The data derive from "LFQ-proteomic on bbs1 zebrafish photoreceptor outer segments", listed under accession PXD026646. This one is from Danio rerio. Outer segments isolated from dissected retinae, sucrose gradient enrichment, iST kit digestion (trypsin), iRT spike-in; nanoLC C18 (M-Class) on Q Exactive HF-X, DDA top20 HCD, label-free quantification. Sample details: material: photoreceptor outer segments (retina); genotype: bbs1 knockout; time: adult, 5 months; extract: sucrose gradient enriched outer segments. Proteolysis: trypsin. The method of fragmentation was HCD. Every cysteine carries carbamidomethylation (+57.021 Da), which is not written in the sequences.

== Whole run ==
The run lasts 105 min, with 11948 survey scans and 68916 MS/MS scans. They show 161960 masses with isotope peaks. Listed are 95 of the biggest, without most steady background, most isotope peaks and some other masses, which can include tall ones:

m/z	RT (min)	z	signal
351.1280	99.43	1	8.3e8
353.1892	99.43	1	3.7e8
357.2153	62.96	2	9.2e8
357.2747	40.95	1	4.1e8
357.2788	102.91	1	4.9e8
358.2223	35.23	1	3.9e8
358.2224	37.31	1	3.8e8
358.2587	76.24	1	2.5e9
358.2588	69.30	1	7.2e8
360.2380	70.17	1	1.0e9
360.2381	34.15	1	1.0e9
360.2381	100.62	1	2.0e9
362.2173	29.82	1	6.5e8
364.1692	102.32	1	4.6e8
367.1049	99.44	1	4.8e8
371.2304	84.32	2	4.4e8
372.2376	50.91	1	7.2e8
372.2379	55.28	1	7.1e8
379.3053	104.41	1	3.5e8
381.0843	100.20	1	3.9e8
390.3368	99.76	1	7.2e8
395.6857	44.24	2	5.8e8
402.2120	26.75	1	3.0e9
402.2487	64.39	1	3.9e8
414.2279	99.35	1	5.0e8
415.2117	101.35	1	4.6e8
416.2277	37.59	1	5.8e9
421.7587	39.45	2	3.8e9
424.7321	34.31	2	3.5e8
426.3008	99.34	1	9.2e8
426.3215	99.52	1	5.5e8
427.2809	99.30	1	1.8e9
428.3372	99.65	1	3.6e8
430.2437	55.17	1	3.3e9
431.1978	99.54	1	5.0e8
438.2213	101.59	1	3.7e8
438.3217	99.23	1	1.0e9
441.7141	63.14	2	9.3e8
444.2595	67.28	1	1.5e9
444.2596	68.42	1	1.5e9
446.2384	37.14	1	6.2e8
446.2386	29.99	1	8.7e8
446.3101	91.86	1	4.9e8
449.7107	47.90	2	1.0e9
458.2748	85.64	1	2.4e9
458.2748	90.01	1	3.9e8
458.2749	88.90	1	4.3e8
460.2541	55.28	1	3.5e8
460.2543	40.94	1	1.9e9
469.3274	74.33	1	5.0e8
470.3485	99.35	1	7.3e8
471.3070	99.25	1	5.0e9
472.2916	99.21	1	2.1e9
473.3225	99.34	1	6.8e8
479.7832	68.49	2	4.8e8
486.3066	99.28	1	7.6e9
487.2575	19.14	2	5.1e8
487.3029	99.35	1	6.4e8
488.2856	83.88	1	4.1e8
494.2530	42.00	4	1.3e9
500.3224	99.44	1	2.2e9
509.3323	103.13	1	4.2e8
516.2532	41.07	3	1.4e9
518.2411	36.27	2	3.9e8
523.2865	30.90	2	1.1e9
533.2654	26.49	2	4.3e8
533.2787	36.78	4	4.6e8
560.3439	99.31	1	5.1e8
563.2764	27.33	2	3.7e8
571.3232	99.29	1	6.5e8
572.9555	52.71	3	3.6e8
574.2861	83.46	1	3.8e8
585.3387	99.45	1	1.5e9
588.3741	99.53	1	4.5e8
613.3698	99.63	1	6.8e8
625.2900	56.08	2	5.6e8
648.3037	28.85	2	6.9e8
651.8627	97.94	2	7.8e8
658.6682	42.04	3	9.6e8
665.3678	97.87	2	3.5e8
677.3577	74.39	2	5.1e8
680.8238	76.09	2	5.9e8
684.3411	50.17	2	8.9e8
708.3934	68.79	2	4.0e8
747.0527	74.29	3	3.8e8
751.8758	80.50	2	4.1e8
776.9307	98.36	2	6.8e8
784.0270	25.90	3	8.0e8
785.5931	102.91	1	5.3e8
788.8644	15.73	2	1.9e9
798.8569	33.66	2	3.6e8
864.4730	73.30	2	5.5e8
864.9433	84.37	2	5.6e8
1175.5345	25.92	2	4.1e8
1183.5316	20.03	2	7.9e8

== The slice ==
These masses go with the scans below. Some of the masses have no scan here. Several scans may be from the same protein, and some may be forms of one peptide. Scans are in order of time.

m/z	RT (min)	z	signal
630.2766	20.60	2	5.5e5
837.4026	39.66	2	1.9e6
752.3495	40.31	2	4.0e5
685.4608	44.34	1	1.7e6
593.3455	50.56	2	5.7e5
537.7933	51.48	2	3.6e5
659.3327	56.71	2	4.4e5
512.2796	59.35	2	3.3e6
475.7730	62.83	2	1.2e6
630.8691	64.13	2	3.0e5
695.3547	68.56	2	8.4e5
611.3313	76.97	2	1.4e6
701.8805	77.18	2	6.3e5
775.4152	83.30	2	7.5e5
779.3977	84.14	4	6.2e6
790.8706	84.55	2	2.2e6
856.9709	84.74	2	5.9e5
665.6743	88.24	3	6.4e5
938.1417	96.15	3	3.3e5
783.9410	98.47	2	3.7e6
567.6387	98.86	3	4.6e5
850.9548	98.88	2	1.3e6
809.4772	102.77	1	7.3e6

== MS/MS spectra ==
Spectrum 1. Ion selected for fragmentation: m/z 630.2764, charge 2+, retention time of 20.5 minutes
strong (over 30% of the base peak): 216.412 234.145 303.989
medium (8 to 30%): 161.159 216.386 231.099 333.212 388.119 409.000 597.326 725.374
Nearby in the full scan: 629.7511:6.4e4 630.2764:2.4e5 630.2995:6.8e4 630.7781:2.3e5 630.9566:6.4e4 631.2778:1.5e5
ID: EEM(ox)EQTYVSK
Probability correct: 90%
Marked peaks: 231.099 -> a2, 234.145 -> y2, 333.212 -> y3, 388.119 -> b3-H2O, 597.326 -> y5, 725.374 -> y6

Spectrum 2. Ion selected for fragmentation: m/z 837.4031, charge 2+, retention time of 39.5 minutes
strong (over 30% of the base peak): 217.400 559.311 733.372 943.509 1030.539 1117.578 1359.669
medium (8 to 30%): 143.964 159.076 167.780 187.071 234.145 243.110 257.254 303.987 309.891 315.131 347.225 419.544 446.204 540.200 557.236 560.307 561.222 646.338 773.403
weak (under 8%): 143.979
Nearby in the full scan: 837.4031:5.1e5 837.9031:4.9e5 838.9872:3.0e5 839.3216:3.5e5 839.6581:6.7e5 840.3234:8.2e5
ID: DAQNQSSPLSSPDISK
Probability correct: 99%
Marked peaks: 159.076 -> a2, 187.071 -> b2, 234.145 -> y2, 243.110 -> internal-QN, 315.131 -> b3, 347.225 -> y3, 540.200 -> b5-NH3, 557.236 -> b5, 559.311 -> y5, 646.338 -> y6, 733.372 -> y7, 943.509 -> y9, 1030.539 -> y10, 1117.578 -> y11, 1359.669 -> y13

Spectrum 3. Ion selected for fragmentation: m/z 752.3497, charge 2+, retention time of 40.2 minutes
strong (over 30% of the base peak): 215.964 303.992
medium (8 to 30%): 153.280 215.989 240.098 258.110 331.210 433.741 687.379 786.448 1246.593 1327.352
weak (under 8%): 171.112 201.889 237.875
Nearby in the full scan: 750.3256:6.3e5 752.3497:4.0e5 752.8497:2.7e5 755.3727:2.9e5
ID: EQSDEEVLQDGVR
Probability correct: 90%
Marked peaks: 240.098 -> b2-H2O, 258.110 -> b2, 331.210 -> y3, 687.379 -> y6, 786.448 -> y7, 1246.593 -> y11

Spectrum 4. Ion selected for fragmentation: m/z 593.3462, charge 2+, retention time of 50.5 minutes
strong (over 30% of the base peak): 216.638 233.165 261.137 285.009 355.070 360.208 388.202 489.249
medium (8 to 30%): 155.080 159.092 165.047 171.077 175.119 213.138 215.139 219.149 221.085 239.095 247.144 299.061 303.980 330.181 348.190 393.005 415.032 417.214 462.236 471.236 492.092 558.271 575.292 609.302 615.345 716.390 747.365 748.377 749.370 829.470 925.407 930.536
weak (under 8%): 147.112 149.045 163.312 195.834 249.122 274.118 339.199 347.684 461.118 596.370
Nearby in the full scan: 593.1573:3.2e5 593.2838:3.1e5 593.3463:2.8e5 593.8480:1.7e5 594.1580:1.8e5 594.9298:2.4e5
ID: AALTLTPSAVNK
Probability correct: 85%
Marked peaks: 147.112 -> y1, 339.199 -> b4-H2O, 615.345 -> y6, 716.390 -> y7, 829.470 -> y8, 930.536 -> y9

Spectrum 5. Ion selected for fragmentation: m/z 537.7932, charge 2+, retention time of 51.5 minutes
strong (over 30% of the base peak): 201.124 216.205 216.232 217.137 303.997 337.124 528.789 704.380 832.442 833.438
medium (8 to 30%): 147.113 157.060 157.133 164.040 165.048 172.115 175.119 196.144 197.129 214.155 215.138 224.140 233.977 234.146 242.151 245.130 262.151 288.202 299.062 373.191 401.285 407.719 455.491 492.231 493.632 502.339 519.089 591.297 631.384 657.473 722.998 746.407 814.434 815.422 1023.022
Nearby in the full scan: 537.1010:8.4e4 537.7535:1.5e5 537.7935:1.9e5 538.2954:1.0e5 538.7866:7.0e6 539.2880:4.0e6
ID: QLSDETLLR
Probability correct: 99%
Marked peaks: 175.119 -> y1, 214.155 -> a2, 224.140 -> b2-H2O, 242.151 -> b2, 288.202 -> y2, 401.285 -> y3, 502.339 -> y4, 528.789 -> precursor-H2O^2, 631.384 -> y5, 746.407 -> y6, 815.422 -> y7-H2O, 833.438 -> y7
Looks chimeric with: MLQLVEESK (2+, m/z 538.79): 147.113 -> y1, 234.146 -> y2, 245.130 -> b2, 373.191 -> b3, 492.231 -> y4, 591.297 -> y5, 704.380 -> y6, 832.442 -> y7

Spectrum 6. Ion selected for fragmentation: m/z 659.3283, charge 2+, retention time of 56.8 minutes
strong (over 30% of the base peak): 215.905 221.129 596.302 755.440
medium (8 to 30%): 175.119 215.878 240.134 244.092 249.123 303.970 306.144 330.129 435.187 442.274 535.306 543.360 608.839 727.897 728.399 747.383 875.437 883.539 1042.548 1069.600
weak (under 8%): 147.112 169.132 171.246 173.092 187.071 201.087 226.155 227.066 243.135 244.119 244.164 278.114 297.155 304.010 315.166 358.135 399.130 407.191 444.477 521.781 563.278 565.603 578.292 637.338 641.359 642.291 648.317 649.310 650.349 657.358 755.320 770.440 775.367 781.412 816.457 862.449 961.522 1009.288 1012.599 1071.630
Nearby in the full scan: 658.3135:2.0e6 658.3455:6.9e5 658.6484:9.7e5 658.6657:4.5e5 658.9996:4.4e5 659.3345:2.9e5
ID: AEEIQVVMEGGR
Probability correct: 65%
Marked peaks: 173.092 -> a2, 175.119 -> y1, 201.087 -> b2, 330.129 -> b3, 648.317 -> y6, 747.383 -> y7, 875.437 -> y8

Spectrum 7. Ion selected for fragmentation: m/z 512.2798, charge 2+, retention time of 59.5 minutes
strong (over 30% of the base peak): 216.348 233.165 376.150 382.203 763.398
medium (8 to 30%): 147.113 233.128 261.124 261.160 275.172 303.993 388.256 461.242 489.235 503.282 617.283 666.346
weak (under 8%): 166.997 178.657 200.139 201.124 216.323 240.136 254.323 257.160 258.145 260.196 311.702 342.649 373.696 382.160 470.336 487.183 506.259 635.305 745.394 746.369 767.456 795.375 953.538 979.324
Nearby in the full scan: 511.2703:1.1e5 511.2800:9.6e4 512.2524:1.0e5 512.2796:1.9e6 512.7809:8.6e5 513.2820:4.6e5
ID: FLPYDIQK
Probability correct: 99%
Marked peaks: 147.113 -> y1, 233.128 -> internal-PY-CO, 233.165 -> a2, 257.160 -> y2-H2O, 258.145 -> y2-NH3, 261.124 -> internal-PY, 261.160 -> b2, 275.172 -> y2, 376.150 -> internal-PYD, 382.203 -> y6^2, 388.256 -> y3, 489.235 -> internal-LPYD, 503.282 -> y4, 666.346 -> y5, 745.394 -> y6-H2O, 746.369 -> y6-NH3, 763.398 -> y6

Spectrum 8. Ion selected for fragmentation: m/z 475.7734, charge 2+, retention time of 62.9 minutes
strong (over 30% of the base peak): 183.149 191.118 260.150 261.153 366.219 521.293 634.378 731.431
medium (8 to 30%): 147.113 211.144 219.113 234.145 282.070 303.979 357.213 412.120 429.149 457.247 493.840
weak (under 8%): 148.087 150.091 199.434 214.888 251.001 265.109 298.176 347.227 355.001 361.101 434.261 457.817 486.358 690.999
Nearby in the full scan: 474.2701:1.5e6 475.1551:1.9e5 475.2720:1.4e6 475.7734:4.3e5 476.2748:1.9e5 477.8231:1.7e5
ID: AFPLSSLSK via the M+1 peak
Probability correct: 99%
Marked peaks: 147.113 -> y1, 183.149 -> internal-PL-CO, 191.118 -> a2, 211.144 -> internal-PL, 219.113 -> b2, 234.145 -> y2, 261.153 -> y5^2, 298.176 -> internal-PLS, 347.227 -> y3, 357.213 -> y7-H2O^2, 366.219 -> y7^2, 434.261 -> y4, 521.293 -> y5, 634.378 -> y6, 731.431 -> y7

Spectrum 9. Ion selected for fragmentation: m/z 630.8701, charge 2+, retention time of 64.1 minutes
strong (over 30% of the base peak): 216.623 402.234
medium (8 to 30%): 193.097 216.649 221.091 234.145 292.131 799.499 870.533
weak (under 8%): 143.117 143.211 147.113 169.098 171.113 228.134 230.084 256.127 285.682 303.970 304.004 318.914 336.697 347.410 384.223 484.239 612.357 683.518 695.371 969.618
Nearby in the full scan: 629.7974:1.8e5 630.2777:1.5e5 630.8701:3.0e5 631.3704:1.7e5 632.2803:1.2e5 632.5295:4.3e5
ID: GYAVAAQQVLLK
Probability correct: 90%
Marked peaks: 147.113 -> y1, 193.097 -> a2, 221.091 -> b2, 292.131 -> b3, 799.499 -> y7, 870.533 -> y8, 969.618 -> y9

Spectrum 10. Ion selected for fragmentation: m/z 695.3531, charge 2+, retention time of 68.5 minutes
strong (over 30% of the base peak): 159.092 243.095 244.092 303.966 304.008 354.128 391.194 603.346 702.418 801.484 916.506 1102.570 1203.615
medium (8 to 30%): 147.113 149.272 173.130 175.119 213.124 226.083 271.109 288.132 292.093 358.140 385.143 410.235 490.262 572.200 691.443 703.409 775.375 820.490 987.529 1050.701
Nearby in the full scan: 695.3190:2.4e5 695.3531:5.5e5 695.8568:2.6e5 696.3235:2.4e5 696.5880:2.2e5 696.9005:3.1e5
ID: WTDADVVLVSER
Probability correct: 99%
Marked peaks: 159.092 -> imm W, 175.119 -> y1, 288.132 -> b2, 385.143 -> b3-H2O, 391.194 -> y3, 490.262 -> y4, 603.346 -> y5, 702.418 -> y6, 801.484 -> y7, 916.506 -> y8, 987.529 -> y9, 1102.570 -> y10, 1203.615 -> y11

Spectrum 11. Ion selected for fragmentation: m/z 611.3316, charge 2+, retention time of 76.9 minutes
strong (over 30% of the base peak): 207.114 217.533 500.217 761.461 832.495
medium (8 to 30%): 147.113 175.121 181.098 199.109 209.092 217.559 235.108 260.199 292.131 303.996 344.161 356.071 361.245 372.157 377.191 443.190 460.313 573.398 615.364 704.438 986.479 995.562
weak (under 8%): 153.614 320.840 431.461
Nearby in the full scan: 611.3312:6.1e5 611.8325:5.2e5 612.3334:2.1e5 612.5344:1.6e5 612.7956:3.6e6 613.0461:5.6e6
ID: EPYAGMLVTLK
Probability correct: 99%
Marked peaks: 147.113 -> y1, 199.109 -> a2, 207.114 -> internal-YA-CO, 209.092 -> b2-H2O, 235.108 -> internal-YA, 260.199 -> y2, 292.131 -> internal-YAG, 361.245 -> y3, 372.157 -> b3-H2O, 443.190 -> b4-H2O, 460.313 -> y4, 500.217 -> b5-H2O, 573.398 -> y5, 704.438 -> y6, 761.461 -> y7, 832.495 -> y8, 995.562 -> y9

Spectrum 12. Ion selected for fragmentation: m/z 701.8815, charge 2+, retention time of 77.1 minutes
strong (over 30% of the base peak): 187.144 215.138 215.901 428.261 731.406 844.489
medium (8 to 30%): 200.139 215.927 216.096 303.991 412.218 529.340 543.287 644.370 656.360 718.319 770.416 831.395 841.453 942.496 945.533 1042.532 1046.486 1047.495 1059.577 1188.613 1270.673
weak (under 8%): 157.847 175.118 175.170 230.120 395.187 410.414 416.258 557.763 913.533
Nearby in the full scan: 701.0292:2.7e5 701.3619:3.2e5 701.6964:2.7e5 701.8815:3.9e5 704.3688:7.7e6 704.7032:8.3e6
ID: TLENTLSDLQIR
Probability correct: 99%
Marked peaks: 175.118 -> y1, 187.144 -> a2, 215.138 -> b2, 416.258 -> y3, 529.340 -> y4, 644.370 -> y5, 731.406 -> y6, 844.489 -> y7, 945.533 -> y8, 1059.577 -> y9, 1188.613 -> y10
Looks chimeric with: KACADATLSQITANIDPVGR (3+, m/z 701.03): 200.139 -> b2, 428.261 -> y4, 543.287 -> y5, 718.319 -> b7, 770.416 -> y7, 831.395 -> b8, 841.453 -> y8, 942.496 -> y9, 1046.486 -> b10, 1270.673 -> y12

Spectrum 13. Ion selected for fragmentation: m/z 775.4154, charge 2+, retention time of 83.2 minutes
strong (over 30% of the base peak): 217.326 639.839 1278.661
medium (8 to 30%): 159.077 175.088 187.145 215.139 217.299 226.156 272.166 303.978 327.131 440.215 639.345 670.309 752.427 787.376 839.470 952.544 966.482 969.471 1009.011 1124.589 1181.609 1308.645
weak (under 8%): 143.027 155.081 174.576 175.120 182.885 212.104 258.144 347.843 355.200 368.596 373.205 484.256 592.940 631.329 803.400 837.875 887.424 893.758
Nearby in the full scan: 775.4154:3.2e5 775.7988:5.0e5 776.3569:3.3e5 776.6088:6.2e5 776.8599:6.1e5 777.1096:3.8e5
ID: SALPGGDISLYTLSR
Probability correct: 99%
Marked peaks: 155.081 -> internal-PG, 159.077 -> b2, 175.120 -> y1, 187.145 -> internal-TL-CO, 212.104 -> internal-PGG, 215.139 -> internal-TL, 272.166 -> b3, 327.131 -> internal-PGGD, 440.215 -> internal-PGGDI, 631.329 -> y12-NH3^2, 639.345 -> y5, 639.839 -> y12^2, 752.427 -> y6, 839.470 -> y7, 952.544 -> y8, 1124.589 -> y10, 1181.609 -> y11, 1278.661 -> y12

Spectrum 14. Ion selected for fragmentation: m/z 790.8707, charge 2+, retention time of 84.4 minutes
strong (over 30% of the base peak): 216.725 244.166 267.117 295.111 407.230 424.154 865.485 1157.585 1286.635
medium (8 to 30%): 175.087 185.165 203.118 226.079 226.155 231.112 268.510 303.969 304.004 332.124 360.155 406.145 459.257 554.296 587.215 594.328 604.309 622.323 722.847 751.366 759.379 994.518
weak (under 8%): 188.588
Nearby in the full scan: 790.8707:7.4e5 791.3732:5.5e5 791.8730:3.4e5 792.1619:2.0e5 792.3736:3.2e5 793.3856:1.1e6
ID: M(ox)FEYEPTIFYPK
Probability correct: 99%
Marked peaks: 226.155 -> y2-H2O, 231.112 -> b2-CH4SO, 244.166 -> y2, 267.117 -> a2, 295.111 -> b2, 360.155 -> b3-CH4SO, 406.145 -> b3-H2O, 407.230 -> y3, 424.154 -> b3, 459.257 -> internal-PTIF, 554.296 -> y4, 587.215 -> b4, 622.323 -> internal-PTIFY, 865.485 -> y7, 994.518 -> y8, 1157.585 -> y9, 1286.635 -> y10

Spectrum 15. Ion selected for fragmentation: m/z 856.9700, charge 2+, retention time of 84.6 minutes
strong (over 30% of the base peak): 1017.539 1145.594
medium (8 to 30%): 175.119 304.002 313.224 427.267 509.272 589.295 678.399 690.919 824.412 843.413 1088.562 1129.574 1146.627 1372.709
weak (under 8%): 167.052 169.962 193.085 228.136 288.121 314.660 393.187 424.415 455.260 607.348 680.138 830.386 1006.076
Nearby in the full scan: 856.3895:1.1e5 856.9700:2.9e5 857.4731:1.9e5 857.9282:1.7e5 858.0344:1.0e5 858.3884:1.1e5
ID: LGGIGGLGAPPLYGTVDR
Probability correct: 90%
Marked peaks: 175.119 -> y1, 228.136 -> b3, 427.267 -> a6, 455.260 -> b6, 509.272 -> y9^2, 607.348 -> b8-H2O, 678.399 -> b9-H2O, 1017.539 -> y9, 1088.562 -> y10, 1145.594 -> y11, 1372.709 -> y14

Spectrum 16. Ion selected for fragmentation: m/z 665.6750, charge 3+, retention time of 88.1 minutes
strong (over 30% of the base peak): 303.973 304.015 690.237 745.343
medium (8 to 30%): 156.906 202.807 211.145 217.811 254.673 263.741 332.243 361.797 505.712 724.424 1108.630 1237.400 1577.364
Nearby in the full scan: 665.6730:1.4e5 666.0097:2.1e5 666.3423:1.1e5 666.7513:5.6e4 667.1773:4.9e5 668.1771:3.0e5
ID: IPIVSVDVPSGWDADEPAK
Probability correct: 60%
Marked peaks: 211.145 -> b2, 724.424 -> b7, 745.343 -> y7

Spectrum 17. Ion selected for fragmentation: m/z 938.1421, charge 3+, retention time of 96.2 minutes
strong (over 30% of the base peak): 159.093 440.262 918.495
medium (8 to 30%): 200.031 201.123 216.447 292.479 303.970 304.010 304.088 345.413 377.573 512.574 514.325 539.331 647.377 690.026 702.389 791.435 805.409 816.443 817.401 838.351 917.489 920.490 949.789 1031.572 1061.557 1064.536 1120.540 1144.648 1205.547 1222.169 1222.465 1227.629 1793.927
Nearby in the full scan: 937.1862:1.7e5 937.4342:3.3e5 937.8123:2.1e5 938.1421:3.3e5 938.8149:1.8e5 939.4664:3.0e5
ID: EPPPLLPPAGEEEQVYFQSYVPPAR via the M+2 peak
Probability correct: 90%
Marked peaks: 440.262 -> y4, 539.331 -> y5, 647.377 -> b6, 702.389 -> y6, 917.489 -> y8, 918.495 -> y8 isotope, 1227.629 -> b12

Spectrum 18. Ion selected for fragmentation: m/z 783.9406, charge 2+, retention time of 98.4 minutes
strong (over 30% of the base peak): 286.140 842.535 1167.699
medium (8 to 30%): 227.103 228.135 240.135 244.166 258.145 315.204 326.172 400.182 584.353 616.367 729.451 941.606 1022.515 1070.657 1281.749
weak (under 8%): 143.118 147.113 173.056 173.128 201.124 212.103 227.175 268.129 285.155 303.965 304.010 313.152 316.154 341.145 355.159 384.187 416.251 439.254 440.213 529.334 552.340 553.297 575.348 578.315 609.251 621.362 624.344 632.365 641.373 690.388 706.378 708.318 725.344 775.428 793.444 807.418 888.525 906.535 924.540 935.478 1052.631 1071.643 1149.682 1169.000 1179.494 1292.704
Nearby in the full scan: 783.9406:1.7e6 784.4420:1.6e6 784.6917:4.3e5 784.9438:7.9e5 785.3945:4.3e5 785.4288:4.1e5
ID: DGINPEVLISLTAPK
Probability correct: 99%
Marked peaks: 147.113 -> y1, 173.056 -> b2, 173.128 -> internal-IS-CO, 201.124 -> internal-IS, 212.103 -> internal-NP, 227.103 -> internal-PE, 227.175 -> internal-LI, 228.135 -> internal-IN, 244.166 -> y2, 258.145 -> a3, 268.129 -> b3-H2O, 285.155 -> internal-GIN, 286.140 -> b3, 315.204 -> y3, 326.172 -> internal-PEV, 341.145 -> internal-NPE, 400.182 -> b4, 416.251 -> y4, 439.254 -> internal-PEVL, 440.213 -> internal-NPEV, 529.334 -> y5, 552.340 -> internal-PEVLI, 575.348 -> y11-H2O^2, 584.353 -> y11^2, 609.251 -> b6-NH3, 616.367 -> y6, 632.365 -> y12-H2O^2, 641.373 -> y12^2, 708.318 -> b7-NH3, 725.344 -> b7, 729.451 -> y7, 775.428 -> precursor-NH3^2, 842.535 -> y8, 941.606 -> y9, 1052.631 -> y10-H2O, 1149.682 -> y11-H2O, 1167.699 -> y11, 1281.749 -> y12
Looks chimeric with: APNTPASGANGDGSMSQTQSGSTVK (3+, m/z 784.02): 384.187 -> b4, 578.315 -> y6, 706.378 -> y7, 807.418 -> y8, 935.478 -> y9, 1022.515 -> y10

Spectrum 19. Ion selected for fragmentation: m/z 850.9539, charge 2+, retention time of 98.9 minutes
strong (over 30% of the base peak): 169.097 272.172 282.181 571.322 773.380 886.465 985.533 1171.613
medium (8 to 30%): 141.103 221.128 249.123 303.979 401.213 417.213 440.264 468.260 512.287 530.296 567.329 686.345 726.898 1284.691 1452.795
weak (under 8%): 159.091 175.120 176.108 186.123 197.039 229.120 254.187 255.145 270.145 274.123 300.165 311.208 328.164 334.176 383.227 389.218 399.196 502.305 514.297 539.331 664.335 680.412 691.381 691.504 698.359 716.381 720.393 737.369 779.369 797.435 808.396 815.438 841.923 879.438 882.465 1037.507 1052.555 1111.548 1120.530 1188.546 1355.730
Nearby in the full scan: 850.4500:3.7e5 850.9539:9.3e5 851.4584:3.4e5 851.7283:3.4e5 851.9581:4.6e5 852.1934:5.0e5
ID: FTPAIWVISDGIEPR
Probability correct: 99%
Marked peaks: 141.103 -> internal-PA-CO, 159.091 -> imm W, 169.097 -> internal-PA, 175.120 -> y1, 221.128 -> a2, 249.123 -> b2, 255.145 -> y2-NH3, 270.145 -> internal-TPA, 272.172 -> y2, 282.181 -> internal-PAI, 328.164 -> b3-H2O, 383.227 -> internal-TPAI, 389.218 -> a4, 401.213 -> y3, 417.213 -> b4, 468.260 -> internal-PAIW, 502.305 -> a5, 512.287 -> b5-H2O, 514.297 -> y4, 530.296 -> b5, 567.329 -> internal-PAIWV, 571.322 -> y5, 680.412 -> internal-PAIWVI, 686.345 -> y6, 698.359 -> b6-H2O, 716.381 -> b6, 726.898 -> y13^2, 773.380 -> y7, 797.435 -> b7-H2O, 815.438 -> b7, 886.465 -> y8, 985.533 -> y9, 1171.613 -> y10, 1284.691 -> y11, 1355.730 -> y12, 1452.795 -> y13

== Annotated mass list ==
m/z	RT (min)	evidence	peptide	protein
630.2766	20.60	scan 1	EEM(ox)EQTYVSK	lmnb1
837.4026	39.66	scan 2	DAQNQSSPLSSPDISK	tlcd3a
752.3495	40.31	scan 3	EQSDEEVLQDGVR	isca1
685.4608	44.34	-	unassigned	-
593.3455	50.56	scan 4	AALTLTPSAVNK	isca1
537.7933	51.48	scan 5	QLSDETLLR	lmnb1
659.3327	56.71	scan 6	AEEIQVVMEGGR (uncertain)	Uncharacterized protein (A0AC58I3Y3), if the peptide is right
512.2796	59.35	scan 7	FLPYDIQK	yjefn3
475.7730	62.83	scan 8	AFPLSSLSK via the M+1 peak	yjefn3
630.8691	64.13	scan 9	GYAVAAQQVLLK	ipo7
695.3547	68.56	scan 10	WTDADVVLVSER	tlcd3a
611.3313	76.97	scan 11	EPYAGMLVTLK	yjefn3
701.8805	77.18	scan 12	TLENTLSDLQIR	lmnb1
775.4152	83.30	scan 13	SALPGGDISLYTLSR	cacng8b
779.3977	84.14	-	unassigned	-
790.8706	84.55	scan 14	M(ox)FEYEPTIFYPK	yjefn3
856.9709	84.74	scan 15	LGGIGGLGAPPLYGTVDR	cacng8b
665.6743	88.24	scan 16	IPIVSVDVPSGWDADEPAK (uncertain)	yjefn3, if the peptide is right
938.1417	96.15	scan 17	EPPPLLPPAGEEEQVYFQSYVPPAR via the M+2 peak	Uncharacterized protein (A0AC58I3Y3)
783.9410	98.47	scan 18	DGINPEVLISLTAPK	yjefn3
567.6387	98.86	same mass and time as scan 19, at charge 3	FTPAIWVISDGIEPR	Uncharacterized protein (A0AC58I3Y3)
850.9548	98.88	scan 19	FTPAIWVISDGIEPR	Uncharacterized protein (A0AC58I3Y3)
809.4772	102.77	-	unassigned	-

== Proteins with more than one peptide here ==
- Scans 1, 5 and 12: 3 peptides of Lamin-B1 isoform X1 (lmnb1, A0AC58GIK1). These scans cover residues 159-170, 184-192 and 263-272 of its 588 residues.
- Scans 2 and 10: 2 peptides of Ceramide synthase (tlcd3a, A0A0G2KHZ9). These scans cover residues 30-41 and 260-275 of its 277 residues.
- Scans 3 and 4: 2 peptides of Iron-sulfur cluster assembly 1 homolog, mitochondrial (isca1, Q4QRC6). These scans cover residues 23-34 and 71-83 of its 129 residues.
- Scans 7, 8, 11, 14 and 18: 5 peptides of YjeF N-terminal domain-containing 3 (yjefn3, Q1LVI2). These scans cover residues 57-65, 92-103, 158-168, 191-205 and 221-228 of its 246 residues. Scan 16 may belong here too.
- Scans 13 and 15: 2 peptides of Calcium channel, voltage-dependent, gamma subunit 8b (cacng8b, E9QCW1). These scans cover residues 294-308 and 312-329 of its 422 residues.
- Scans 17 and 19: 2 peptides of Uncharacterized protein (LOC108180196, A0AC58I3Y3). These scans cover residues 6-30 and 121-135 of its 149 residues. Scan 6 may belong here too.